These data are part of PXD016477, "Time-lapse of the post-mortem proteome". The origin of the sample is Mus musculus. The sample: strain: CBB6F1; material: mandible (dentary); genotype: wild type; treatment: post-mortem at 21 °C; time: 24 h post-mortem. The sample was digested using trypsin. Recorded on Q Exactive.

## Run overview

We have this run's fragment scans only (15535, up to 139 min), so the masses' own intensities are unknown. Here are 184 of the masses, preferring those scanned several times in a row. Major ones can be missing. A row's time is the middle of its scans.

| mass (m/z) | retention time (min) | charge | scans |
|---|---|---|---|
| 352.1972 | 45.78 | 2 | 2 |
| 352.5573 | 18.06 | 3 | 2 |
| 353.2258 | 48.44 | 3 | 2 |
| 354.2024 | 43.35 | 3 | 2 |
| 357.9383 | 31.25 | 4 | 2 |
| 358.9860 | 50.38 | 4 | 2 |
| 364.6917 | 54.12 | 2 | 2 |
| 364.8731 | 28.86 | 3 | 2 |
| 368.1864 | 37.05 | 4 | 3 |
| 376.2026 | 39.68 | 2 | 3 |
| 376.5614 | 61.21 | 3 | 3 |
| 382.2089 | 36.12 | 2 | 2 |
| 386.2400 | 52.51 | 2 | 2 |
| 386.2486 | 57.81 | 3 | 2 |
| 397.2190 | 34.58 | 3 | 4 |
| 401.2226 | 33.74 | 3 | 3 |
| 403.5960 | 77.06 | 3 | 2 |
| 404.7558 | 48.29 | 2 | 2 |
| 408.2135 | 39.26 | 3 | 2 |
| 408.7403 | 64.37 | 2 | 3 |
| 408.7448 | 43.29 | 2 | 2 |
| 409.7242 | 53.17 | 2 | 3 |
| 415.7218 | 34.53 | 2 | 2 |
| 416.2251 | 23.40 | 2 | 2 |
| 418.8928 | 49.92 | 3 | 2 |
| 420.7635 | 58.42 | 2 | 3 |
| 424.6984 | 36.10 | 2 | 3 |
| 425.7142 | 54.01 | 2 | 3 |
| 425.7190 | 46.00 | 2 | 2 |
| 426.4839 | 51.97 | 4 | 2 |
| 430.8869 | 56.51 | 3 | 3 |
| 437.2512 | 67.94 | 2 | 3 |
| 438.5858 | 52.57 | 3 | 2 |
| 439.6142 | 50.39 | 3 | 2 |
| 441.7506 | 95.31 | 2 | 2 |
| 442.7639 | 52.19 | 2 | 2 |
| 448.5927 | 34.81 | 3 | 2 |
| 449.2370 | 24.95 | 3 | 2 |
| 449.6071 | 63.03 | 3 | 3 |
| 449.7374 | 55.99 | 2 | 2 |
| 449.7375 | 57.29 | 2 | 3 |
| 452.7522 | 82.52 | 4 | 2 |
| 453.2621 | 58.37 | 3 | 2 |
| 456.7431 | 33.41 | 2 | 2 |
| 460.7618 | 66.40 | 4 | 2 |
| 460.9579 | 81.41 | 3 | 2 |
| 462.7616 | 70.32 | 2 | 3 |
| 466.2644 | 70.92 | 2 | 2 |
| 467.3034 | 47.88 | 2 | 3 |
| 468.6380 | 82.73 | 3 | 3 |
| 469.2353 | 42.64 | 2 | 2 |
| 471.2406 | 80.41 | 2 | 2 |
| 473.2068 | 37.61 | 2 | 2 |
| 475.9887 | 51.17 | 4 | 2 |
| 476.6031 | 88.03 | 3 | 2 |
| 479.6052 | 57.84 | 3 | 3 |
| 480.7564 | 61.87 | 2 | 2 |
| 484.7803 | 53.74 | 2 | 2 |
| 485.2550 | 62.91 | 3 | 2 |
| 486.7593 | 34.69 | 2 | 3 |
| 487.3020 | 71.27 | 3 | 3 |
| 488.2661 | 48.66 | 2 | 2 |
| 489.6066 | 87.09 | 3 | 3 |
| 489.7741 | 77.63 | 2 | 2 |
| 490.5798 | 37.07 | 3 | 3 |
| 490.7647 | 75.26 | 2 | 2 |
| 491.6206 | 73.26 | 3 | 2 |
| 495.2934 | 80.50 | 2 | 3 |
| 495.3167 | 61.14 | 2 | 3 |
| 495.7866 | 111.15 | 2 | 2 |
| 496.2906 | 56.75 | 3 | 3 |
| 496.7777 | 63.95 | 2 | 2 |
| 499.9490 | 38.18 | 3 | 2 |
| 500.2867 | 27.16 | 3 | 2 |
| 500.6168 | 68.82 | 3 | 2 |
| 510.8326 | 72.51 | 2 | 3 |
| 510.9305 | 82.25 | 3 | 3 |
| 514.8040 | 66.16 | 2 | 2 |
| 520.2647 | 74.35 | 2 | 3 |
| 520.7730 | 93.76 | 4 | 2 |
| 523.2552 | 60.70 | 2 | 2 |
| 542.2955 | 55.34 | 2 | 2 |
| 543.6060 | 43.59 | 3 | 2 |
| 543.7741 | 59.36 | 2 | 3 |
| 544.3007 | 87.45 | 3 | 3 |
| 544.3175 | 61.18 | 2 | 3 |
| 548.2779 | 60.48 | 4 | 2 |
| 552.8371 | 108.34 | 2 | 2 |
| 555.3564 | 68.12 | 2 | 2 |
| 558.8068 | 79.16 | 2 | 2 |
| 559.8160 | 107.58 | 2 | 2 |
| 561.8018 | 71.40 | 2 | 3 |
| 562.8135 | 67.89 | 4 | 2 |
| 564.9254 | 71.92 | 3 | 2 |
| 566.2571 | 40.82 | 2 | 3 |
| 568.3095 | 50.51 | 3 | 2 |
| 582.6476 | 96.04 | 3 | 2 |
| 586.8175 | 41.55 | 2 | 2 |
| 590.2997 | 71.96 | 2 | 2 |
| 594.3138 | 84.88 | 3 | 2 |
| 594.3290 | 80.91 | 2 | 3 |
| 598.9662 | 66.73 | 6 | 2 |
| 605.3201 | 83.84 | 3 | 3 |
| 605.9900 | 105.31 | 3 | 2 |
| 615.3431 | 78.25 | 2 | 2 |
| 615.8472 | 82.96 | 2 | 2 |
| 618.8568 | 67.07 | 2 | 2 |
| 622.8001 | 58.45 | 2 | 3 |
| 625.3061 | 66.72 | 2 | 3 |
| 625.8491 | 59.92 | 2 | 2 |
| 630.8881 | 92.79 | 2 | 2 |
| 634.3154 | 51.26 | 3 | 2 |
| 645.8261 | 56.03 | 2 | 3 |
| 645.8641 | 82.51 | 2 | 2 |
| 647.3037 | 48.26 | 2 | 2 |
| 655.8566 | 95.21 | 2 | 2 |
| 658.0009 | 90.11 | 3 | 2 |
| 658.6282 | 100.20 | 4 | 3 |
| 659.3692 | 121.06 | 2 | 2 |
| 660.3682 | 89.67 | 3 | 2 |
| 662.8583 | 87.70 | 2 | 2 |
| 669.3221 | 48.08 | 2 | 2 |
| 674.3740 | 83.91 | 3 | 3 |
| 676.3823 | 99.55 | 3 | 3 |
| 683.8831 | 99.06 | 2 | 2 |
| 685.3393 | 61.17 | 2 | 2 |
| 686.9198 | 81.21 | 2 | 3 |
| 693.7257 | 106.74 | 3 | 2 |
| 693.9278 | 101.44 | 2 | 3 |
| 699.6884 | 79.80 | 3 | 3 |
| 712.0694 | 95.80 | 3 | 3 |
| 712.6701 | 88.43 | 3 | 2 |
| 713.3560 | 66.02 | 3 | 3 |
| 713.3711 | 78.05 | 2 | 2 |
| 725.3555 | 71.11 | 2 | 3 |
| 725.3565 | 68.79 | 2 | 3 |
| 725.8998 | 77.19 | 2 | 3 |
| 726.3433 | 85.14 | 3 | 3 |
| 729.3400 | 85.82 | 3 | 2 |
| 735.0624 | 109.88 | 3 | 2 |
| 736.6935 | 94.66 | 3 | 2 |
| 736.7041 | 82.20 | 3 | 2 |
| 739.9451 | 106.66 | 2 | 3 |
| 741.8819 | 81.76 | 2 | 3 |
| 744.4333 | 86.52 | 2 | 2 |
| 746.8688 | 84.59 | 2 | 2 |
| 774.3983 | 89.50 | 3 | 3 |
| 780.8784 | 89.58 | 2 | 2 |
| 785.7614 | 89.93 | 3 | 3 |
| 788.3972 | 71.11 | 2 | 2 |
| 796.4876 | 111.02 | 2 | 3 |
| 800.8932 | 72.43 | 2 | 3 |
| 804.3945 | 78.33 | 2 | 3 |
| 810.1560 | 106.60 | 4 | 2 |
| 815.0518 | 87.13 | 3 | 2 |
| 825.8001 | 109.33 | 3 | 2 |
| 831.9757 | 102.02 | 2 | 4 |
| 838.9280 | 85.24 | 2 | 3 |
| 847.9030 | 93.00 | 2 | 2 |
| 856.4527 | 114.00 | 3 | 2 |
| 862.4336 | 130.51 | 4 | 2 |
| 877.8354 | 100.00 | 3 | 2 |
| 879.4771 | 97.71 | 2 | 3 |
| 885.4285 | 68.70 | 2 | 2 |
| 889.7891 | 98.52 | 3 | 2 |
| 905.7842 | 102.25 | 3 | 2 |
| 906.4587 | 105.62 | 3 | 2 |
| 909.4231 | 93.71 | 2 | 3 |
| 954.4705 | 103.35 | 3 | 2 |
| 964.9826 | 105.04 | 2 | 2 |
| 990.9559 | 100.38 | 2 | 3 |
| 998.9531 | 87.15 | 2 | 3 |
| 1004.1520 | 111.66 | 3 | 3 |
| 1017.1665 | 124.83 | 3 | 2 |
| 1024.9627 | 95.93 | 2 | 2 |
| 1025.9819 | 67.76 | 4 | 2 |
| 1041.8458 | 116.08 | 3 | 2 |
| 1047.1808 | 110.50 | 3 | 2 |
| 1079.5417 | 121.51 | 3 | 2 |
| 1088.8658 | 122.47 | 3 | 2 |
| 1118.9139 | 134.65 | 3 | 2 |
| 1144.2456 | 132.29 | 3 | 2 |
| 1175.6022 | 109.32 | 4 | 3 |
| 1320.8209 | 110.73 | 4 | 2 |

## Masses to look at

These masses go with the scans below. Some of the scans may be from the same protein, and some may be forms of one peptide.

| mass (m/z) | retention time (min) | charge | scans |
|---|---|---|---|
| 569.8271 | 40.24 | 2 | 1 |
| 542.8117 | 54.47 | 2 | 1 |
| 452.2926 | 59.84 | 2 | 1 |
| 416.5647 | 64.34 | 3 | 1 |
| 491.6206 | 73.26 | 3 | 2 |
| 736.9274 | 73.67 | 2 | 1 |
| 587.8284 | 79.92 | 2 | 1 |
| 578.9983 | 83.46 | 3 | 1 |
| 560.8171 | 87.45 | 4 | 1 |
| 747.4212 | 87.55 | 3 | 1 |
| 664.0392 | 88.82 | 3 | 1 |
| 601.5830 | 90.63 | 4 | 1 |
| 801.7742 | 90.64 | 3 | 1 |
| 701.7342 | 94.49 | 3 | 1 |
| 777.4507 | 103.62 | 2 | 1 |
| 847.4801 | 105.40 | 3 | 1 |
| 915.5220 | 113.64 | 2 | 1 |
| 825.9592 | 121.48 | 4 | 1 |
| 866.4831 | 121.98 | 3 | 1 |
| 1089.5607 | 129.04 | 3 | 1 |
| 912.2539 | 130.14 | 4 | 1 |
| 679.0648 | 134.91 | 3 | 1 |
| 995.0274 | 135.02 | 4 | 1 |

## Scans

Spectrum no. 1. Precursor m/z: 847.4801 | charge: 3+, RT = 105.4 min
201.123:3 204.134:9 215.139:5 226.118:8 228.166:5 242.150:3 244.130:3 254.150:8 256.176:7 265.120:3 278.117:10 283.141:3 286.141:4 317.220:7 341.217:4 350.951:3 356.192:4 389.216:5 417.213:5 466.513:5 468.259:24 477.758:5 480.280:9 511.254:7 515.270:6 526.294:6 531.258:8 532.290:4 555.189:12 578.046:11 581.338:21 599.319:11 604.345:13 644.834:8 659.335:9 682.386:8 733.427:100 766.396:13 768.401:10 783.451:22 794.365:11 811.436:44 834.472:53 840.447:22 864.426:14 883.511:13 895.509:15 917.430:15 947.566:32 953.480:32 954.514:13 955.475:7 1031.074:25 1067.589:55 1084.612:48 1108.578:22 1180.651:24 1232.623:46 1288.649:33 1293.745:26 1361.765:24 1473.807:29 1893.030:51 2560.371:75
Candidates:
* IGDKNALQNIILYHLTPGVYIGK: 99%
Interpreted peaks: 733.427 -> y7+, 1067.589 -> b10+, 834.472 -> y8+, 1084.612 -> y10+, 947.566 -> y9+, 1293.745 -> b12+, 1031.074 -> b19++, 1180.651 -> b11+, 840.447 -> b8+, 895.509 -> b16-H2O++, 954.514 -> b9+, 599.319 -> b6+, 480.280 -> y4+, 204.134 -> y2+, 254.150 -> PGV internal, 317.220 -> y3+, 511.254 -> b5-NH3+, 417.213 -> PGVY internal, 477.758 -> b9++, 215.139 -> LT internal, 356.192 -> LQN internal, 341.217 -> NII internal, 286.141 -> b3+, 242.150 -> LQ internal, 244.130 -> DK internal

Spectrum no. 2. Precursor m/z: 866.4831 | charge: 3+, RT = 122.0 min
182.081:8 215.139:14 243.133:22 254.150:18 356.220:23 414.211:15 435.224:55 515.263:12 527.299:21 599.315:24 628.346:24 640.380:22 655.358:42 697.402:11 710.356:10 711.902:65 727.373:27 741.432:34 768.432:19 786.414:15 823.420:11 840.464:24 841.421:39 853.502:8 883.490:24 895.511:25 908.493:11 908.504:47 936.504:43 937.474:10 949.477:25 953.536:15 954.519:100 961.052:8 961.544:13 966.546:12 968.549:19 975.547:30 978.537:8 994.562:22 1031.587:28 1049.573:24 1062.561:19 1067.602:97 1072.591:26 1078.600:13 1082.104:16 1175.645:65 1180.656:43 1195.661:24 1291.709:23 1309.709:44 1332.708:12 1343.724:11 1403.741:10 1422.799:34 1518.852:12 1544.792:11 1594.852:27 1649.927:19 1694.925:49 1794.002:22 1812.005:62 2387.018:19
Candidates:
* ELLIGDKNALQNIILYHLTPGVY: 99%
Interpreted peaks: 954.519 -> b9+, 1067.602 -> b10+, 1175.645 -> y10+, 711.902 -> b13++, 1812.005 -> b16+, 435.224 -> y4+, 1309.709 -> b12+, 936.504 -> b9-H2O+, 655.358 -> b12++, 1422.799 -> b13+, 1031.587 -> b18++, 949.477 -> y8+, 1195.661 -> b11+, 883.490 -> b8+, 1291.709 -> b12-H2O+, 356.220 -> b3+, 243.133 -> b2+, 1794.002 -> b16-H2O+, 527.299 -> ILYH internal, 1062.561 -> y9+, 768.432 -> b14++, 254.150 -> PGV internal, 1082.104 -> b19++, 786.414 -> y7+, 414.211 -> LYH internal, 215.139 -> a2+, 1518.852 -> b14-NH3+, 515.263 -> YHLT internal, 182.081 -> y1+

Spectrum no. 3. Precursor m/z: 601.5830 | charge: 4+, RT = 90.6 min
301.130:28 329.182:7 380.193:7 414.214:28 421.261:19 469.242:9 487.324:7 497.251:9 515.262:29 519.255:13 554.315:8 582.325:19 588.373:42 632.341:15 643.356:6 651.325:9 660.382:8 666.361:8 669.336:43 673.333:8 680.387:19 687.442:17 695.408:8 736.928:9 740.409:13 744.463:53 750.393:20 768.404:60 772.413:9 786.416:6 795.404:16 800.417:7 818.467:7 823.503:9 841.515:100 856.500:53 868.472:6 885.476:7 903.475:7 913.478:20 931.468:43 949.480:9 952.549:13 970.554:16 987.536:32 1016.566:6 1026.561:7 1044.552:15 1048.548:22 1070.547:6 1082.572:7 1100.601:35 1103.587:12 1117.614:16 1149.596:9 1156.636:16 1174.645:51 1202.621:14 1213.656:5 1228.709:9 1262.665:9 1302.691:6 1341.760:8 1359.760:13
Candidates:
* YHLTPGVYIGKGFEPGVTNILK: 99%
Interpreted peaks: 841.515 -> y8+, 768.404 -> b7+, 744.463 -> y7+, 1174.645 -> y11+, 931.468 -> b8+, 669.336 -> b6+, 588.373 -> y5+, 1100.601 -> y10-NH3+, 515.262 -> b4+, 414.214 -> b3+, 301.130 -> b2+, 750.393 -> b7-H2O+, 680.387 -> y13++, 582.325 -> PGVTNI internal, 421.261 -> y8++, 687.442 -> y6+, 970.554 -> y9+, 1156.636 -> y11-H2O+, 1044.552 -> b9+, 952.549 -> y9-H2O+, 1359.760 -> y13+, 740.409 -> a7+, 736.928 -> y14++, 497.251 -> b4-H2O+, 469.242 -> PGVTN internal, 651.325 -> b6-H2O+, 823.503 -> y8-H2O+, 1341.760 -> y13-H2O+, 903.475 -> a8+, 487.324 -> y4+, 818.467 -> y15++, 329.182 -> TNI internal, 643.356 -> y12-NH3++

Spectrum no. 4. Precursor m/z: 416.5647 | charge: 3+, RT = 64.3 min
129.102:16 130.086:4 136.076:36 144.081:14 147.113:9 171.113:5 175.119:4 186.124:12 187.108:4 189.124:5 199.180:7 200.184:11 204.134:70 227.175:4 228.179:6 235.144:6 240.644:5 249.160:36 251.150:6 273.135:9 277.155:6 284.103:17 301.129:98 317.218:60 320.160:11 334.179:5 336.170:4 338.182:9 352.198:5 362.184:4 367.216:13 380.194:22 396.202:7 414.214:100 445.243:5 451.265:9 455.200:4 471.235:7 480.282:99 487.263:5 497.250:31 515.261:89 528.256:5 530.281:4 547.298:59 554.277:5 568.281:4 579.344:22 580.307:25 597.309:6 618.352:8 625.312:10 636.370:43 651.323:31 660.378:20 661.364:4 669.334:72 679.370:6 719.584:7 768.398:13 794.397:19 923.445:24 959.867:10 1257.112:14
Relative to scan 3, this peptide measures about 1155.63 Da lighter. Shared peaks include that scan's b2+, b3+, b4+, b6+ and b7+. Moved by the same mass, divided by the ion's charge: scan 3's y13+ to 204.134 (y2+ here), y15++ to 240.644 (y4++ here).
Candidates:
* YHLTPGVYIGK: 99%
Interpreted peaks: 414.214 -> b3+, 480.282 -> y4+, 301.129 -> b2+, 515.261 -> b4+, 669.334 -> b6+, 204.134 -> y2+, 317.218 -> y3+, 636.370 -> y6+, 249.160 -> YI-CO internal, 136.076 -> Y immonium, 651.323 -> b6-H2O+, 497.250 -> b4-H2O+, 579.344 -> y5+, 129.102 -> y1-H2O+, 367.216 -> y7++, 768.398 -> b7+, 186.124 -> y2-H2O+, 320.160 -> GVY internal, 147.113 -> y1+, 273.135 -> a2+, 396.202 -> b3-H2O+, 251.150 -> HL internal, 277.155 -> YI internal, 487.263 -> a4+, 352.198 -> HLT internal, 171.113 -> IG internal, 240.644 -> y4++, 130.086 -> y1-NH3+, 187.108 -> y2-NH3+

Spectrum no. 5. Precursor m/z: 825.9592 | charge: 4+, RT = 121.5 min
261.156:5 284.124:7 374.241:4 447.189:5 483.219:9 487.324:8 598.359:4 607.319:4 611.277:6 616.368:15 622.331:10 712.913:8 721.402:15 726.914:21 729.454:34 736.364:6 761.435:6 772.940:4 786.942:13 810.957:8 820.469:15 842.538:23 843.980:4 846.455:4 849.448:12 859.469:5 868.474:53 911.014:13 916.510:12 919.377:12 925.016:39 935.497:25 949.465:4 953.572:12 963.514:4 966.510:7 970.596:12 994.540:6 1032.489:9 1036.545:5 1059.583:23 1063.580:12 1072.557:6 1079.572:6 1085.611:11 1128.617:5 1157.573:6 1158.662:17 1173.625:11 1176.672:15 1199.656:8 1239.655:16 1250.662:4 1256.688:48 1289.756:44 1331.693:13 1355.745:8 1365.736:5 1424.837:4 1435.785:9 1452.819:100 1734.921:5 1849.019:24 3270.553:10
Candidates:
* TNGVIHVVDKLLYPADIPVGNDQLLELLNK: 99%
Interpreted peaks: 1452.819 -> b13+, 868.474 -> b16++, 1256.688 -> y11+, 1289.756 -> b12+, 925.016 -> b17++, 729.454 -> y6+, 935.497 -> b9+, 1849.019 -> b17+, 842.538 -> y7+, 726.914 -> b13++, 1158.662 -> b11-H2O+, 1239.655 -> y11-NH3+, 820.469 -> b8+, 721.402 -> b7+, 616.368 -> y5+, 1176.672 -> b11+, 916.510 -> b17-NH3++, 1063.580 -> b10+, 953.572 -> y8-NH3+, 970.596 -> y8+, 1085.611 -> y9+, 622.331 -> b6+, 483.219 -> PVGND internal, 1435.785 -> b13-NH3+, 1355.745 -> y12+, 487.324 -> y4+, 1199.656 -> y10+, 810.957 -> b15++, 284.124 -> PAD internal, 611.277 -> PVGNDQ internal, 447.189 -> YPAD internal, 1734.921 -> y16-NH3+, 859.469 -> b16-H2O++, 261.156 -> y2+, 598.359 -> y5-H2O+, 374.241 -> y3+

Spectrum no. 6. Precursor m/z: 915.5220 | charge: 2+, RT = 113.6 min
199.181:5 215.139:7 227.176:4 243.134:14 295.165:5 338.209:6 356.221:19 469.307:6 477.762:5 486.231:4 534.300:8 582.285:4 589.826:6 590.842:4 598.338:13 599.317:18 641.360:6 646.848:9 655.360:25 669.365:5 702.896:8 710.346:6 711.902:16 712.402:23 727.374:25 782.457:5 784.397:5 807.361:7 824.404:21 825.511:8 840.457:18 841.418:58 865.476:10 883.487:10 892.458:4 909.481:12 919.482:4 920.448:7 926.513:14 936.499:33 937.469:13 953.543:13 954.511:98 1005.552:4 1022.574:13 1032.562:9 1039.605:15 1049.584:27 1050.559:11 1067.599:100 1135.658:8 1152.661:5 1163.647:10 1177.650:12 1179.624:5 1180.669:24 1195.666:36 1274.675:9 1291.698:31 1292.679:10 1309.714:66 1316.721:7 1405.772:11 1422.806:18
Against scan 2, this peptide measures about 767.40 Da lighter. Shared peaks include scan 2's b8+, b9+, b10+, b11+, b12+, b12++, b13+ and b13++. Moved by the same mass: scan 2's y9+ to 295.165 (y2+ here).
Candidates:
* ELLIGDKNALQNIILY: 99%
Interpreted peaks: 1067.599 -> b10+, 954.511 -> b9+, 1309.714 -> b12+, 1195.666 -> b11+, 936.499 -> b9-H2O+, 1291.698 -> b12-H2O+, 1049.584 -> b10-H2O+, 655.360 -> b12++, 712.402 -> b13++ iso1, 356.221 -> b3+, 1422.806 -> b13+, 711.902 -> b13++, 243.134 -> b2+, 598.338 -> b11++, 1177.650 -> b11-H2O+, 1405.772 -> b13-NH3+, 865.476 -> b8-H2O+, 883.487 -> b8+, 1292.679 -> b12-NH3+, 646.848 -> b12-NH3++, 534.300 -> b10++, 702.896 -> b13-H2O++, 215.139 -> a2+, 469.307 -> b4+, 338.209 -> b3-H2O+, 589.826 -> b11-NH3++, 641.360 -> b6+, 199.181 -> LL-CO internal, 295.165 -> y2+, 477.762 -> b9++, 227.176 -> LL internal

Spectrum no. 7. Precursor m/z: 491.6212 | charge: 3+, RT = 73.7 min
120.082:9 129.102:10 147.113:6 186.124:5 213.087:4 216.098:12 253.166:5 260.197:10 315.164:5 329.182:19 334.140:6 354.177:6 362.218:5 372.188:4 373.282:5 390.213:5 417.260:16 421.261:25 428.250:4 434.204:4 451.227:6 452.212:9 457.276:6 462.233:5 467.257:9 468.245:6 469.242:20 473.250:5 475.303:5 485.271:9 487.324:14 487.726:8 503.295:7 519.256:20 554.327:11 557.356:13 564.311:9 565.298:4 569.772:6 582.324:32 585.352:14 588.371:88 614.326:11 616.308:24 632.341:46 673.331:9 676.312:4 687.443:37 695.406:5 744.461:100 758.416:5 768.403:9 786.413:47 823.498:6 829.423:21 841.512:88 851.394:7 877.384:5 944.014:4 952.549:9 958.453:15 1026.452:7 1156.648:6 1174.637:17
Compared with scan 3, this peptide measures about 930.46 Da lighter. The peaks in common include scan 3's y4+, y5+, y6+, y7+, y8+, y8++ and y11+.
Candidates:
* IGKGFEPGVTNILK: 99%
Interpreted peaks: 744.461 -> y7+, 841.512 -> y8+, 588.371 -> y5+, 786.413 -> b8+, 632.341 -> b6+, 687.443 -> y6+, 582.324 -> PGVTNI internal, 421.261 -> y8++, 469.242 -> PGVTN internal, 329.182 -> TNI internal, 1174.637 -> y11+, 487.324 -> y4+, 216.098 -> TN internal, 614.326 -> b6-H2O+, 129.102 -> y1-H2O+, 260.197 -> y2+, 120.082 -> F immonium, 952.549 -> y9-H2O+, 768.403 -> b8-H2O+, 503.295 -> b5+, 147.113 -> y1+, 823.498 -> y8-H2O+, 334.140 -> GFE internal, 390.213 -> GKGF internal, 186.124 -> GK internal, 373.282 -> y3+, 475.303 -> a5+, 758.416 -> a8+, 462.233 -> KGFE internal, 315.164 -> VTN internal, 428.250 -> VTNI internal, 372.188 -> GVTN internal

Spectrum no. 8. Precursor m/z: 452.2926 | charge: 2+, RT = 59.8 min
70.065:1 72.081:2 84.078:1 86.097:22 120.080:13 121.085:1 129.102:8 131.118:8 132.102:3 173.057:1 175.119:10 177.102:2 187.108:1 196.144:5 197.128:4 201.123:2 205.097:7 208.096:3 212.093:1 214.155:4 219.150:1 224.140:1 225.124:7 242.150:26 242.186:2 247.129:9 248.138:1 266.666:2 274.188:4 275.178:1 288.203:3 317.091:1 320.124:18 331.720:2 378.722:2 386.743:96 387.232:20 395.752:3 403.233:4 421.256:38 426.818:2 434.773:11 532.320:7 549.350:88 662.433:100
Candidates:
* IQIKFVR: 99%
Interpreted peaks: 662.433 -> y5+, 549.350 -> y4+, 421.256 -> y3+, 242.150 -> b2+, 86.097 -> L/I immonium, 387.232 -> y6-NH3++, 120.080 -> F immonium, 175.119 -> y1+, 225.124 -> b2-NH3+, 532.320 -> y4-NH3+, 274.188 -> y2+, 214.155 -> a2+, 395.752 -> y6++, 242.186 -> IK internal, 331.720 -> y5++, 266.666 -> y4-NH3++, 72.081 -> V immonium, 275.178 -> y4++, 121.085 -> F immonium iso1, 224.140 -> b2-H2O+

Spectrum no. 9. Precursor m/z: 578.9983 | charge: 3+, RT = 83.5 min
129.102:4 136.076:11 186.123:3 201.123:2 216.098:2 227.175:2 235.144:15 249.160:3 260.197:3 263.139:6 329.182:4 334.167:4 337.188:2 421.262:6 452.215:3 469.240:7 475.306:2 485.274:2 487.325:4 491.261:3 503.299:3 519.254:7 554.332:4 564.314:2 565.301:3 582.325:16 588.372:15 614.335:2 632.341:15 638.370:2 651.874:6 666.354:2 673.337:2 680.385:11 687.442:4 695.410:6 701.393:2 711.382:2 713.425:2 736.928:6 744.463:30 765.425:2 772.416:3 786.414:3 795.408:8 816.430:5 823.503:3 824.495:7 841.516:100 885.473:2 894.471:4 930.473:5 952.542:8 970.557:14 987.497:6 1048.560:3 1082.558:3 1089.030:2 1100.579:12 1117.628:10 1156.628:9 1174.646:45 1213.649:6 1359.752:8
Relative to scan 7, the neutral mass is about 262.13 Da heavier. Shared peaks include that scan's y2+, y4+, y5+, y6+, y7+, y8+, y8++ and y11+. Shifted by that mass: that scan's b5+ to 765.425 (b7+ here), b6+ to 894.471 (b8+ here).
Candidates:
* VYIGKGFEPGVTNILK: 99%
Interpreted peaks: 841.516 -> y8+, 1174.646 -> y11+, 744.463 -> y7+, 582.325 -> PGVTNI internal, 588.372 -> y5+, 235.144 -> a2+, 970.557 -> y9+, 680.385 -> y13++, 136.076 -> Y immonium, 1117.628 -> y10+, 1156.628 -> y11-H2O+, 1359.752 -> y13+, 952.542 -> y9-H2O+, 469.240 -> PGVTN internal, 824.495 -> y8-NH3+, 263.139 -> b2+, 421.262 -> y8++, 736.928 -> y14++, 651.874 -> y12++, 687.442 -> y6+, 129.102 -> y1-H2O+, 487.325 -> y4+, 894.471 -> b8+, 329.182 -> TNI internal, 565.301 -> b11-H2O++, 260.197 -> y2+, 186.123 -> GK internal, 823.503 -> y8-H2O+, 216.098 -> TN internal, 673.337 -> b13-NH3++, 227.175 -> IL internal, 201.123 -> VT internal, 765.425 -> b7+

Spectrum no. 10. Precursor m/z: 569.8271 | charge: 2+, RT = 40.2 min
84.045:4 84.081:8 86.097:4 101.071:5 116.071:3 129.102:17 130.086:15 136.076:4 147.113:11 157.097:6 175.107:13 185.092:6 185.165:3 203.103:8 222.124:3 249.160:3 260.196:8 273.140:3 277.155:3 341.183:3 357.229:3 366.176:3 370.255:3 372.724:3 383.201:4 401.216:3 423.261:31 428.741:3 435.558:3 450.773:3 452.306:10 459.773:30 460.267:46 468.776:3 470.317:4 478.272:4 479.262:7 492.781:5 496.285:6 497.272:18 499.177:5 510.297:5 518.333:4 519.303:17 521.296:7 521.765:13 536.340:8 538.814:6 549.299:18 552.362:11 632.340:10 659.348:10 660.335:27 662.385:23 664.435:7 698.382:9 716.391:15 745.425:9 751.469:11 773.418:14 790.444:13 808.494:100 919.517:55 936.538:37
Candidates:
* TTQGSKIYLK: 99%
Interpreted peaks: 808.494 -> y7+, 919.517 -> y8-NH3+, 460.267 -> y8-NH3++, 936.538 -> y8+, 423.261 -> y3+, 459.773 -> y8-H2O++, 519.303 -> y9++, 129.102 -> y1-H2O+, 130.086 -> y1-NH3+, 716.391 -> b7+, 175.107 -> a2+, 751.469 -> y6+, 147.113 -> y1+, 698.382 -> b7-H2O+, 536.340 -> y4+, 260.196 -> y2+, 203.103 -> b2+, 84.081 -> K-NH3 immonium, 664.435 -> y5+, 185.092 -> b2-H2O+, 510.297 -> y9-H2O++, 101.071 -> Q immonium, 518.333 -> y4-H2O+, 136.076 -> Y immonium, 86.097 -> L/I immonium, 84.045 -> Q-NH3 immonium, 401.216 -> QGSK internal, 468.776 -> y8++, 277.155 -> IY internal, 249.160 -> IY-CO internal

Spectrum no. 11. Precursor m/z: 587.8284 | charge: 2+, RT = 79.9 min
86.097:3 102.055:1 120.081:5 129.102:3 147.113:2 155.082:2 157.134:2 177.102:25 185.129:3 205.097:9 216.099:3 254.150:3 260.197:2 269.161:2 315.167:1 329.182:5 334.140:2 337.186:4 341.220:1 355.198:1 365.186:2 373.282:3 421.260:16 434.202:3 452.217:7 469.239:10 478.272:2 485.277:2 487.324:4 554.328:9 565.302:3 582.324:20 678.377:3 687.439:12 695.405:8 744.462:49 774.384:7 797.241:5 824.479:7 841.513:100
Compared with scan 7, this peptide measures about 298.20 Da lighter. The peaks in common include that scan's y1+, y2+, y3+, y4+, y6+, y7+, y8+ and y8++. Shifted by that mass: scan 7's b5+ to 205.097 (b2+ here), b6+ to 334.140 (b3+ here).
Candidates:
* GFEPGVTNILK: 99%
Interpreted peaks: 841.513 -> y8+, 744.462 -> y7+, 177.102 -> a2+, 582.324 -> PGVTNI internal, 421.260 -> y8++, 687.439 -> y6+, 469.239 -> PGVTN internal, 205.097 -> b2+, 329.182 -> TNI internal, 120.081 -> F immonium, 487.324 -> y4+, 129.102 -> y1-H2O+, 216.099 -> TN internal, 86.097 -> L/I immonium, 254.150 -> PGV internal, 373.282 -> y3+, 260.197 -> y2+, 155.082 -> PG internal, 147.113 -> y1+, 334.140 -> b3+, 102.055 -> E immonium, 341.220 -> NIL internal, 355.198 -> PGVT internal, 315.167 -> VTN internal

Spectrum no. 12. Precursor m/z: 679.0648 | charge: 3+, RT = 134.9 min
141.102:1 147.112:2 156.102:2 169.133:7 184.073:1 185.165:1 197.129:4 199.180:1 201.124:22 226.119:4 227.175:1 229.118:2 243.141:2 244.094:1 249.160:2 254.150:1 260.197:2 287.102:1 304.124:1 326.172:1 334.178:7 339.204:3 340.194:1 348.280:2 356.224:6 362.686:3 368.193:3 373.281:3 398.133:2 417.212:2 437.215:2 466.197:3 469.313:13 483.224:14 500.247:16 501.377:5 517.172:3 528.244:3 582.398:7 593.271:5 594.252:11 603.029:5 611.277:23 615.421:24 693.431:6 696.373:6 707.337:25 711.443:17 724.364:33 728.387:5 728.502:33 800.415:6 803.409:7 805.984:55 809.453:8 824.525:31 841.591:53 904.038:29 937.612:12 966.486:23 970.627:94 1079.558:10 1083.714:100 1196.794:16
Candidates:
* DIPVGNDQLLELLNKLIK: 99%
Interpreted peaks: 1083.714 -> y9+, 970.627 -> y8+, 805.984 -> y14++, 841.591 -> y7+, 728.502 -> y6+, 904.038 -> y16++, 615.421 -> y5+, 611.277 -> PVGNDQ internal, 201.124 -> a2+, 711.443 -> y12-H2O++, 1196.794 -> y10+, 469.313 -> LLNK internal, 169.133 -> PV-CO internal, 501.377 -> y4+, 603.029 -> y16+++, 197.129 -> PV internal, 373.281 -> y3+, 368.193 -> PVGN internal, 147.112 -> y1+, 260.197 -> y2+, 229.118 -> b2+, 199.180 -> LL-CO internal, 227.175 -> LL internal, 244.094 -> DQ internal, 326.172 -> b3+, 254.150 -> PVG internal

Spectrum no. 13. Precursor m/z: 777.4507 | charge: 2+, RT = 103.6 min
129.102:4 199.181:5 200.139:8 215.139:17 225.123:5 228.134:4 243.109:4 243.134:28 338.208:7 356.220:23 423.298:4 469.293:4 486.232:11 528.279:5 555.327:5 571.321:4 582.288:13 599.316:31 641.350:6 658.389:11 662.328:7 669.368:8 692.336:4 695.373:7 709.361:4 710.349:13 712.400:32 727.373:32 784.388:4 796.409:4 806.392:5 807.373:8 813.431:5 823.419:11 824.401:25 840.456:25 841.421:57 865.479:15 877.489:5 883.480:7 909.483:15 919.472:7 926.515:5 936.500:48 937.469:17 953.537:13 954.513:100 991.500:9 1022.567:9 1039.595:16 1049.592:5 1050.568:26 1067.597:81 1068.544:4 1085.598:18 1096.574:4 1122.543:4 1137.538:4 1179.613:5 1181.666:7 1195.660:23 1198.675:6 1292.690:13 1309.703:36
Relative to scan 6, this peptide measures about 276.14 Da lighter. Recurring here: that scan's b2+, b3+, b6+, b8+, b9+, b10+, b11+ and b12+.
Candidates:
* ELLIGDKNALQNII: 99%
Interpreted peaks: 954.513 -> b9+, 1067.597 -> b10+, 936.500 -> b9-H2O+, 1309.703 -> b12+, 243.134 -> b2+, 1050.568 -> b10-NH3+, 1195.660 -> b11+, 356.220 -> b3+, 1085.598 -> y10+, 215.139 -> a2+, 865.479 -> b8-H2O+, 1292.690 -> b12-NH3+, 200.139 -> NI-CO internal, 338.208 -> b3-H2O+, 1181.666 -> y11-NH3+, 883.480 -> b8+, 1198.675 -> y11+, 641.350 -> b6+, 225.123 -> b2-H2O+, 1049.592 -> b10-H2O+, 243.109 -> QN internal, 469.293 -> b4+, 228.134 -> NI internal, 1068.544 -> y10-NH3+

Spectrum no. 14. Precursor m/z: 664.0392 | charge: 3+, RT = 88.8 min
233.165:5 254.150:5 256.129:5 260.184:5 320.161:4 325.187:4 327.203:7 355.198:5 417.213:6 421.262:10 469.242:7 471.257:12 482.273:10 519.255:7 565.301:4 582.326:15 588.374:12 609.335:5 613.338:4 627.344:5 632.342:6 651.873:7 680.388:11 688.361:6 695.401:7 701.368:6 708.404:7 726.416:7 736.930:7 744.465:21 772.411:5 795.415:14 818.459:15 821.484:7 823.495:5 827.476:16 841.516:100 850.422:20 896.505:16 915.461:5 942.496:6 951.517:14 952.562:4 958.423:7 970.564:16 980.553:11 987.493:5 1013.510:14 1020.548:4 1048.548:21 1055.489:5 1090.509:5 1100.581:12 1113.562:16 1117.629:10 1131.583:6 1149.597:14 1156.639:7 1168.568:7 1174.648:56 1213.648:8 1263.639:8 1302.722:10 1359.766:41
Relative to scan 9, the neutral mass is about 255.12 Da heavier. Shared peaks include scan 9's y8++, y9+, y10+, y11+, y12++, y13+, y13++ and y14++. Shifted by that mass: that scan's b7+ to 1020.548 (b10+ here), b8+ to 1149.597 (b11+ here).
Candidates:
* TPGVYIGKGFEPGVTNILK: 99%
Interpreted peaks: 841.516 -> y8+, 1174.648 -> y11+, 1359.766 -> y13+, 744.465 -> y7+, 896.505 -> y17++, 970.564 -> y9+, 582.326 -> PGVTNI internal, 818.459 -> y15++, 1149.597 -> b11+, 588.374 -> y5+, 680.388 -> y13++, 1117.629 -> y10+, 421.262 -> y8++, 736.930 -> y14++, 651.873 -> y12++, 1156.639 -> y11-H2O+, 469.242 -> PGVTN internal, 327.203 -> a4+, 417.213 -> PGVY internal, 1131.583 -> b11-H2O+, 355.198 -> b4+, 254.150 -> PGV internal, 256.129 -> b3+, 1020.548 -> b10+, 613.338 -> b6-H2O+, 320.161 -> GVY internal

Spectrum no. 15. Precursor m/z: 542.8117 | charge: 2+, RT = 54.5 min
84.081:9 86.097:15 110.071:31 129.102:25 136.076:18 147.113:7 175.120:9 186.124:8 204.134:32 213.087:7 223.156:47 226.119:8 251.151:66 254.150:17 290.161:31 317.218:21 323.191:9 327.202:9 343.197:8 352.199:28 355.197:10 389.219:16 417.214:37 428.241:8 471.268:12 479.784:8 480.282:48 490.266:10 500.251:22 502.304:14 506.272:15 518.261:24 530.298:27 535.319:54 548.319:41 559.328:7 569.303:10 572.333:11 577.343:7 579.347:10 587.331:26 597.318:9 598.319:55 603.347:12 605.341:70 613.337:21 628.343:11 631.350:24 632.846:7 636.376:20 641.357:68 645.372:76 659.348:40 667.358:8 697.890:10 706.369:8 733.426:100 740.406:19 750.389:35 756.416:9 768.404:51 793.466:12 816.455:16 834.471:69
Against scan 4, the neutral mass is about 163.06 Da lighter. The peaks in common include scan 4's y1+, y2+, y3+, y4+, y5+ and y6+. Moved by the same mass: scan 4's b3+ to 251.151 (b2+ here), b4+ to 352.199 (b3+ here), b6+ to 506.272 (b5+ here), b7+ to 605.341 (b6+ here).
Candidates:
* HLTPGVYIGK: 99%
Interpreted peaks: 733.426 -> y7+, 605.341 -> b6+, 834.471 -> y8+, 251.151 -> b2+, 768.404 -> b7+, 480.282 -> y4+, 223.156 -> a2+, 417.214 -> PGVY internal, 750.389 -> b7-H2O+, 204.134 -> y2+, 110.071 -> H immonium, 352.199 -> b3+, 530.298 -> PGVYI internal, 587.331 -> b6-H2O+, 129.102 -> y1-H2O+, 317.218 -> y3+, 636.376 -> y6+, 740.406 -> a7+, 136.076 -> Y immonium, 254.150 -> PGV internal, 816.455 -> y8-H2O+, 86.097 -> L/I immonium, 506.272 -> b5+, 355.197 -> TPGV internal, 579.347 -> y5+, 84.081 -> K-NH3 immonium, 186.124 -> y2-H2O+, 147.113 -> y1+, 577.343 -> a6+

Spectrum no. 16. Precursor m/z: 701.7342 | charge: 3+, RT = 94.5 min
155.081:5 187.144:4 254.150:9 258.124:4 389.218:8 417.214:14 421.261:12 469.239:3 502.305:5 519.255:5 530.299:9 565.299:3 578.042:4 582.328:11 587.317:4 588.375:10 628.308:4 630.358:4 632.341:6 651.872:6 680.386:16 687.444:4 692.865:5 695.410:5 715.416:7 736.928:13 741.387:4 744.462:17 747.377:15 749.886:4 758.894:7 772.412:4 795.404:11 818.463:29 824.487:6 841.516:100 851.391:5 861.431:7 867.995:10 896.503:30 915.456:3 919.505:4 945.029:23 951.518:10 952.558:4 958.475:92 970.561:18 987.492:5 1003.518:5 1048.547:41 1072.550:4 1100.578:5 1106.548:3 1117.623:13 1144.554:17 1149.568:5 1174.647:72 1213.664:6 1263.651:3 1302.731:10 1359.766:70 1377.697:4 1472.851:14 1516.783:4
Compared with scan 14, the neutral mass is about 113.08 Da heavier. The peaks in common include scan 14's y10+, y11+, y12++, y13+, y13++, y14++, y15++ and y17++.
Candidates:
* LTPGVYIGKGFEPGVTNILK: 99%
Interpreted peaks: 841.516 -> y8+, 1174.647 -> y11+, 1359.766 -> y13+, 896.503 -> y17++, 818.463 -> y15++, 945.029 -> y18++, 970.561 -> y9+, 744.462 -> y7+, 680.386 -> y13++, 417.214 -> PGVY internal, 1472.851 -> y14+, 1117.623 -> y10+, 736.928 -> y14++, 421.261 -> y8++, 582.328 -> PGVTNI internal, 588.375 -> y5+, 1302.731 -> y12+, 867.995 -> y16++, 530.299 -> PGVYI internal, 254.150 -> PGV internal, 651.872 -> y12++, 824.487 -> y8-NH3+, 155.081 -> PG internal, 630.358 -> y18+++, 952.558 -> y9-H2O+, 587.317 -> PGVYIG internal, 187.144 -> y3++, 687.444 -> y6+, 469.239 -> PGVTN internal

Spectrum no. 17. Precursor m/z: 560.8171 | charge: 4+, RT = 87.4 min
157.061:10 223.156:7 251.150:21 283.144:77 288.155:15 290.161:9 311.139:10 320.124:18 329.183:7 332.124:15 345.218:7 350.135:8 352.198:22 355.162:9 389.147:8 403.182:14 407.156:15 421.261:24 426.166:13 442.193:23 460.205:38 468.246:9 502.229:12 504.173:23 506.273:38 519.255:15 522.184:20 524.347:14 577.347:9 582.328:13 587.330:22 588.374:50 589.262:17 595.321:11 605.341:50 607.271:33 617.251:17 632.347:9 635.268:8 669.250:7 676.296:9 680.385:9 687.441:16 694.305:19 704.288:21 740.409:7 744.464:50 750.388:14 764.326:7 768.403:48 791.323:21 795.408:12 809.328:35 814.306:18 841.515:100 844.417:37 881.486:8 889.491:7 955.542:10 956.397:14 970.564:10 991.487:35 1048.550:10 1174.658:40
Compared with scan 16, the neutral mass is about 137.06 Da heavier. The peaks in common include scan 16's y5+, y6+, y7+, y8+, y8++, y9+, y11+ and y13++.
Candidates:
* HLTPGVYIGKGFEPGVTNILK: 99%
Interpreted peaks: 841.515 -> y8+, 744.464 -> y7+, 605.341 -> b6+, 588.374 -> y5+, 768.403 -> b7+, 1174.658 -> y11+, 506.273 -> b5+, 421.261 -> y8++, 352.198 -> b3+, 587.330 -> b6-H2O+, 251.150 -> b2+, 687.441 -> y6+, 750.388 -> b7-H2O+, 582.328 -> PGVTNI internal, 970.564 -> y9+, 680.385 -> y13++, 577.347 -> a6+, 881.486 -> b8+, 329.183 -> TNI internal, 740.409 -> a7+, 223.156 -> a2+

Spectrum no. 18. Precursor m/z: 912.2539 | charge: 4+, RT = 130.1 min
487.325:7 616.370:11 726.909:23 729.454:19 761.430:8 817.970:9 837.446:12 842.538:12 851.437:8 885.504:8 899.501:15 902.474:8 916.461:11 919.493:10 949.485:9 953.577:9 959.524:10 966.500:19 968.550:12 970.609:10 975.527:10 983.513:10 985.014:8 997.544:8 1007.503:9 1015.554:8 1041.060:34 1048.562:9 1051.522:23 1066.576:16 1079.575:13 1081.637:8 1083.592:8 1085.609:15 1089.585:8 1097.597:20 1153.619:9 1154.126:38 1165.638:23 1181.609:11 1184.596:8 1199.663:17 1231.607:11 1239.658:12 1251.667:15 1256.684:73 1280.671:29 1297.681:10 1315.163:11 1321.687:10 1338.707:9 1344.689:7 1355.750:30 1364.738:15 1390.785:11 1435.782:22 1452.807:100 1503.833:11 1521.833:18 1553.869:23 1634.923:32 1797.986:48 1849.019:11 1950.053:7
Relative to scan 5, this peptide measures about 345.18 Da heavier. Shared peaks include that scan's y5+, y6+, y7+, y8+, y9+, y10+, y11+ and y12+. Moved by the same mass: scan 5's b7+ to 1066.576 (b10+ here), b8+ to 1165.638 (b11+ here), b9+ to 1280.671 (b12+ here), b11+ to 1521.833 (b14+ here), b12+ to 1634.923 (b15+ here).
Candidates:
* IMTTNGVIHVVDKLLYPADIPVGNDQLLELLNK: 99%
Interpreted peaks: 1452.807 -> y13+, 1256.684 -> y11+, 1797.986 -> b16+, 1041.060 -> b19++, 1634.923 -> b15+, 1355.750 -> y12+, 1280.671 -> b12+, 1165.638 -> b11+, 726.909 -> y13++, 1435.782 -> y13-NH3+, 1097.597 -> b20++, 729.454 -> y6+, 1521.833 -> b14+, 1199.663 -> y10+, 1066.576 -> b10+, 1085.609 -> y9+, 899.501 -> b16++, 842.538 -> y7+, 1239.658 -> y11-NH3+, 1503.833 -> b14-H2O+, 1849.019 -> y17+, 616.370 -> y5+, 970.609 -> y8+, 817.970 -> b15++, 953.577 -> y8-NH3+, 1048.562 -> b10-H2O+, 949.485 -> b9-H2O+, 1338.707 -> b25++, 997.544 -> y18-H2O++, 761.430 -> b14++, 487.325 -> y4+

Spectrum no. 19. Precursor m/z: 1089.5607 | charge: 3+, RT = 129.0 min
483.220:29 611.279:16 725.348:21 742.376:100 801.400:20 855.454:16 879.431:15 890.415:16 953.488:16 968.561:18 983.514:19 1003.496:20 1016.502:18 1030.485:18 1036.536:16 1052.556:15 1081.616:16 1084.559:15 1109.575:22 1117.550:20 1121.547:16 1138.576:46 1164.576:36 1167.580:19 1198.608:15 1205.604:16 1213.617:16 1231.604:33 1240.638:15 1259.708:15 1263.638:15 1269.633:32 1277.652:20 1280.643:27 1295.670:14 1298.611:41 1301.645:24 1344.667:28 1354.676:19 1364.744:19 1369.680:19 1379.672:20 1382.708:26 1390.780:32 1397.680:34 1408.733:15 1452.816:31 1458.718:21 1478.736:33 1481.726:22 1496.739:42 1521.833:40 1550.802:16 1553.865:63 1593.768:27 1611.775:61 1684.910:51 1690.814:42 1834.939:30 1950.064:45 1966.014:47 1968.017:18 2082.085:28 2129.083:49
Candidates:
* ESDIMTTNGVIHVVDKLLYPADIPVGNDQL: 90%
Interpreted peaks: 742.376 -> y7+, 1611.775 -> b15+, 2129.083 -> b19+, 1966.014 -> b18+, 1138.576 -> y11+, 1496.739 -> b14+, 1298.611 -> b12+, 1397.680 -> b13+, 1478.736 -> b14-H2O+, 1834.939 -> b17-H2O+, 483.220 -> PVGND internal, 1593.768 -> b15-H2O+, 1301.645 -> y12+, 725.348 -> y7-NH3+, 1379.672 -> b13-H2O+, 983.514 -> b18++, 1369.680 -> a13+, 1121.547 -> y11-NH3+, 611.279 -> PVGNDQ internal, 855.454 -> y8+

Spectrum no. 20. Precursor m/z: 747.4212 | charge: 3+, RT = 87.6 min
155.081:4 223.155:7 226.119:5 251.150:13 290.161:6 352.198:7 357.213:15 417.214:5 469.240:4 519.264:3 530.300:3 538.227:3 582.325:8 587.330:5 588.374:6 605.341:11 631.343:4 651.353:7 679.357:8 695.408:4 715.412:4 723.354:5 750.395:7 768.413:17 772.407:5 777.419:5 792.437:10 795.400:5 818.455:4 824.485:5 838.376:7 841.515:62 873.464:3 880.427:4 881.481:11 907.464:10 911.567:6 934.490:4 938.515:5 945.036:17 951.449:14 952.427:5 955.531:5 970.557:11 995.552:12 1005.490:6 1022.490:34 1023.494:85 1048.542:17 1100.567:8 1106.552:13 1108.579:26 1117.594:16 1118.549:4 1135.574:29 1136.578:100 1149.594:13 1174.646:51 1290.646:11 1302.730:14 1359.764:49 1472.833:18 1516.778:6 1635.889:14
The same neutral mass as scan 17, in a different charge state and at about the same time. Recurring here: scan 17's b3+, b6+, b7+, b8+, y5+, y8+, y9+ and y11+.
Candidates:
* HLTPGVYIGKGFEPGVTNILK: 99%
Interpreted peaks: 841.515 -> y8+, 1174.646 -> y11+, 1359.764 -> y13+, 1472.833 -> y14+, 945.036 -> y18++, 768.413 -> b7+, 1302.730 -> y12+, 1635.889 -> y15+, 251.150 -> b2+, 995.552 -> y19++, 881.481 -> b8+, 605.341 -> b6+, 970.557 -> y9+, 582.325 -> PGVTNI internal, 750.395 -> b7-H2O+, 223.155 -> a2+, 352.198 -> b3+, 588.374 -> y5+, 777.419 -> b15++, 938.515 -> b9+, 587.330 -> b6-H2O+, 417.214 -> PGVY internal, 824.485 -> y8-NH3+, 934.490 -> b18++, 155.081 -> PG internal, 818.455 -> y15++, 469.240 -> PGVTN internal, 530.300 -> PGVYI internal

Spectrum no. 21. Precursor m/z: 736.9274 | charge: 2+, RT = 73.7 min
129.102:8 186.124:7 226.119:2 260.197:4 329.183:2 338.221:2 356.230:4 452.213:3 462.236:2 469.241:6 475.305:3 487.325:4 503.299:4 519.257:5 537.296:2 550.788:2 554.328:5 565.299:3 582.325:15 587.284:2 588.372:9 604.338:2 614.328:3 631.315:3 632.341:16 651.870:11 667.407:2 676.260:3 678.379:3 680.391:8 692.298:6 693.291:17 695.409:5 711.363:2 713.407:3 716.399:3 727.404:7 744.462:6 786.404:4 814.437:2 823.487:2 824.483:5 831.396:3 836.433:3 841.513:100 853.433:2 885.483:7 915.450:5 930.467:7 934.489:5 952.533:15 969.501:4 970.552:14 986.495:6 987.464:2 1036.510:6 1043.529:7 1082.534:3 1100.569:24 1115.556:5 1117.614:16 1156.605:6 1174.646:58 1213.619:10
Same neutral mass as scan 7, at another charge and at about the same time. Recurring here: that scan's b6+, b8+, y2+, y4+, y5+, y7+, y8+ and y11+.
Candidates:
* IGKGFEPGVTNILK: 99%
Interpreted peaks: 841.513 -> y8+, 1174.646 -> y11+, 1100.569 -> b11+, 1117.614 -> y10+, 632.341 -> b6+, 582.325 -> PGVTNI internal, 952.533 -> y9-H2O+, 970.552 -> y9+, 651.870 -> y12++, 588.372 -> y5+, 680.391 -> y13++, 129.102 -> y1-H2O+, 186.124 -> GK internal, 885.483 -> b9+, 469.241 -> PGVTN internal, 744.462 -> y7+, 824.483 -> y8-NH3+, 503.299 -> b5+, 487.325 -> y4+, 786.404 -> b8+, 969.501 -> b10-NH3+, 356.230 -> b4+, 260.197 -> y2+, 614.328 -> b6-H2O+, 475.305 -> a5+, 550.788 -> b11++, 462.236 -> KGFE internal, 338.221 -> b4-H2O+, 329.183 -> TNI internal

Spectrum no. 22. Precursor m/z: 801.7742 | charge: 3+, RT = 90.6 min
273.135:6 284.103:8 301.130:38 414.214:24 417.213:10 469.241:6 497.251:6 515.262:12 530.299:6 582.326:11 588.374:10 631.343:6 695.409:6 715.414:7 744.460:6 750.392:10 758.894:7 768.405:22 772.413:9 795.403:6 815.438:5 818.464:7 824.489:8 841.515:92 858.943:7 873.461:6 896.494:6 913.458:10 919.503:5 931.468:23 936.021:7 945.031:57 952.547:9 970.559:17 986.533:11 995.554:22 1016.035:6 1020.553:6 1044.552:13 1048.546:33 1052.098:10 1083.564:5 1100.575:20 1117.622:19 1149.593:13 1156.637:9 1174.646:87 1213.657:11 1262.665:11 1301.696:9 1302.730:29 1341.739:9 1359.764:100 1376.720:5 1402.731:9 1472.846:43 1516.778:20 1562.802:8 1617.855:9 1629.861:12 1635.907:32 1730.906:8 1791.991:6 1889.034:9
Same neutral mass as scan 3, in a different charge state and at about the same time. Shared peaks include scan 3's b9+, y5+, y7+, y8+, y9+, y11+, y13+ and y15++.
Candidates:
* YHLTPGVYIGKGFEPGVTNILK: 99%
Interpreted peaks: 1359.764 -> y13+, 841.515 -> y8+, 1174.646 -> y11+, 945.031 -> y18++, 1472.846 -> y14+, 301.130 -> b2+, 1635.907 -> y15+, 1302.730 -> y12+, 414.214 -> b3+, 931.468 -> b8+, 768.405 -> b7+, 995.554 -> y19++, 1117.622 -> y10+, 970.559 -> y9+, 1044.552 -> b9+, 515.262 -> b4+, 582.326 -> PGVTNI internal, 417.213 -> PGVY internal, 913.458 -> b8-H2O+, 588.374 -> y5+, 750.392 -> b7-H2O+, 1052.098 -> y20++, 952.547 -> y9-H2O+, 1156.637 -> y11-H2O+, 1562.802 -> b14+, 824.489 -> y8-NH3+, 858.943 -> b16++, 936.021 -> y18-H2O++, 818.464 -> y15++, 744.460 -> y7+, 530.299 -> PGVYI internal, 469.241 -> PGVTN internal, 497.251 -> b4-H2O+, 273.135 -> a2+, 1791.991 -> y17+, 1083.564 -> b10-H2O+

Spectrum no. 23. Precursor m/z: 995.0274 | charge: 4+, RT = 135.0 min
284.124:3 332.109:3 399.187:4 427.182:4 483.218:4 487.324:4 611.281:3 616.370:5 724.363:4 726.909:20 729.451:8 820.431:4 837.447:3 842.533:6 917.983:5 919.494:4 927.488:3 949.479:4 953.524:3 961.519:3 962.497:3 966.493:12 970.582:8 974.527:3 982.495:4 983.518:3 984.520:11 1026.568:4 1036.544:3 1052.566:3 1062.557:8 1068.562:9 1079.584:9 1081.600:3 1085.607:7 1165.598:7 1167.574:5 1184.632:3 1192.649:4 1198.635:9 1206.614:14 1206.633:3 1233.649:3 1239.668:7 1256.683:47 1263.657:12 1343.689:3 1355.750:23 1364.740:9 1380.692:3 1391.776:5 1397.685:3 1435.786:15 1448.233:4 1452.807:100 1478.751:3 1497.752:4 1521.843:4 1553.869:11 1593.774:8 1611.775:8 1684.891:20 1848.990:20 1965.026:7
Against scan 18, the neutral mass is about 331.09 Da heavier. The peaks in common include scan 18's y6+, y7+, y9+, y11+, y12+, y13+, y13++ and y17+. Shifted by that mass, divided by the ion's charge: scan 18's b10+ to 1397.685 (b13+ here), b12+ to 1611.775 (b15+ here), b15++ to 983.518 (b18++ here), b19++ to 1206.614 (b22++ here).
Candidates:
* ESDIMTTNGVIHVVDKLLYPADIPVGNDQLLELLNK: 90%
Interpreted peaks: 1452.807 -> y13+, 1256.683 -> y11+, 1355.750 -> y12+, 726.909 -> y13++, 1848.990 -> y17+, 1435.786 -> y13-NH3+, 1206.614 -> b22++, 970.582 -> y8+, 1593.774 -> b15-H2O+, 729.451 -> y6+, 1611.775 -> b15+, 1085.607 -> y9+, 1239.668 -> b34+++, 842.533 -> y7+, 616.370 -> y5+, 917.983 -> b17-H2O++, 483.218 -> PVGND internal, 487.324 -> y4+, 427.182 -> b4-H2O+, 332.109 -> b3+, 1397.685 -> b13+, 284.124 -> PAD internal, 983.518 -> b18++, 1478.751 -> b14-H2O+, 974.527 -> b18-H2O++, 611.281 -> PVGNDQ internal

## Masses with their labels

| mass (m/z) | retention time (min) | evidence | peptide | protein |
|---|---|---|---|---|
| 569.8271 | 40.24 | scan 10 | TTQGSKIYLK | Postn |
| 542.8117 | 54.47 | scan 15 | HLTPGVYIGK | Postn |
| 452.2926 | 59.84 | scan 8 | IQIKFVR | Postn |
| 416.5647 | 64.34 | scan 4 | YHLTPGVYIGK | Postn |
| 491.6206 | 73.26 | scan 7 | IGKGFEPGVTNILK | Postn |
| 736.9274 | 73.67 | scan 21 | IGKGFEPGVTNILK | Postn |
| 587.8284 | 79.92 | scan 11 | GFEPGVTNILK | Postn |
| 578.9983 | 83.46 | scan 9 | VYIGKGFEPGVTNILK | Postn |
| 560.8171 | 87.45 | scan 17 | HLTPGVYIGKGFEPGVTNILK | Postn |
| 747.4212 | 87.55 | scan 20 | HLTPGVYIGKGFEPGVTNILK | Postn |
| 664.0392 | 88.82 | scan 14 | TPGVYIGKGFEPGVTNILK | Postn |
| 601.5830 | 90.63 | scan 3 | YHLTPGVYIGKGFEPGVTNILK | Postn |
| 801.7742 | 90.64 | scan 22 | YHLTPGVYIGKGFEPGVTNILK | Postn |
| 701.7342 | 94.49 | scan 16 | LTPGVYIGKGFEPGVTNILK | Postn |
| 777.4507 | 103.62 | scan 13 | ELLIGDKNALQNII | Postn |
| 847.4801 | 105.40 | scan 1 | IGDKNALQNIILYHLTPGVYIGK | Postn |
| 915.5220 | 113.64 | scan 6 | ELLIGDKNALQNIILY | Postn |
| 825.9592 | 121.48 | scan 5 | TNGVIHVVDKLLYPADIPVGNDQLLELLNK | Postn |
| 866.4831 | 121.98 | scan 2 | ELLIGDKNALQNIILYHLTPGVY | Postn |
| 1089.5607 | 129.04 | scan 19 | ESDIMTTNGVIHVVDKLLYPADIPVGNDQL | Postn |
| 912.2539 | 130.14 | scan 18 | IMTTNGVIHVVDKLLYPADIPVGNDQLLELLNK | Postn |
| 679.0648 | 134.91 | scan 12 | DIPVGNDQLLELLNKLIK | Postn |
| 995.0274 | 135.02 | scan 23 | ESDIMTTNGVIHVVDKLLYPADIPVGNDQLLELLNK | Postn |

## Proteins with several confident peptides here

- Scans 1, 2, 3, 4, 5, 6, 7, 8, 9, 10, 11, 12, 13, 14, 15, 16, 17, 18, 19, 20, 21, 22 and 23: 20 peptides of Periostin (Postn, Q62009). These scans cover residues 552-598, 613-651 and 653-659 of its 838 residues.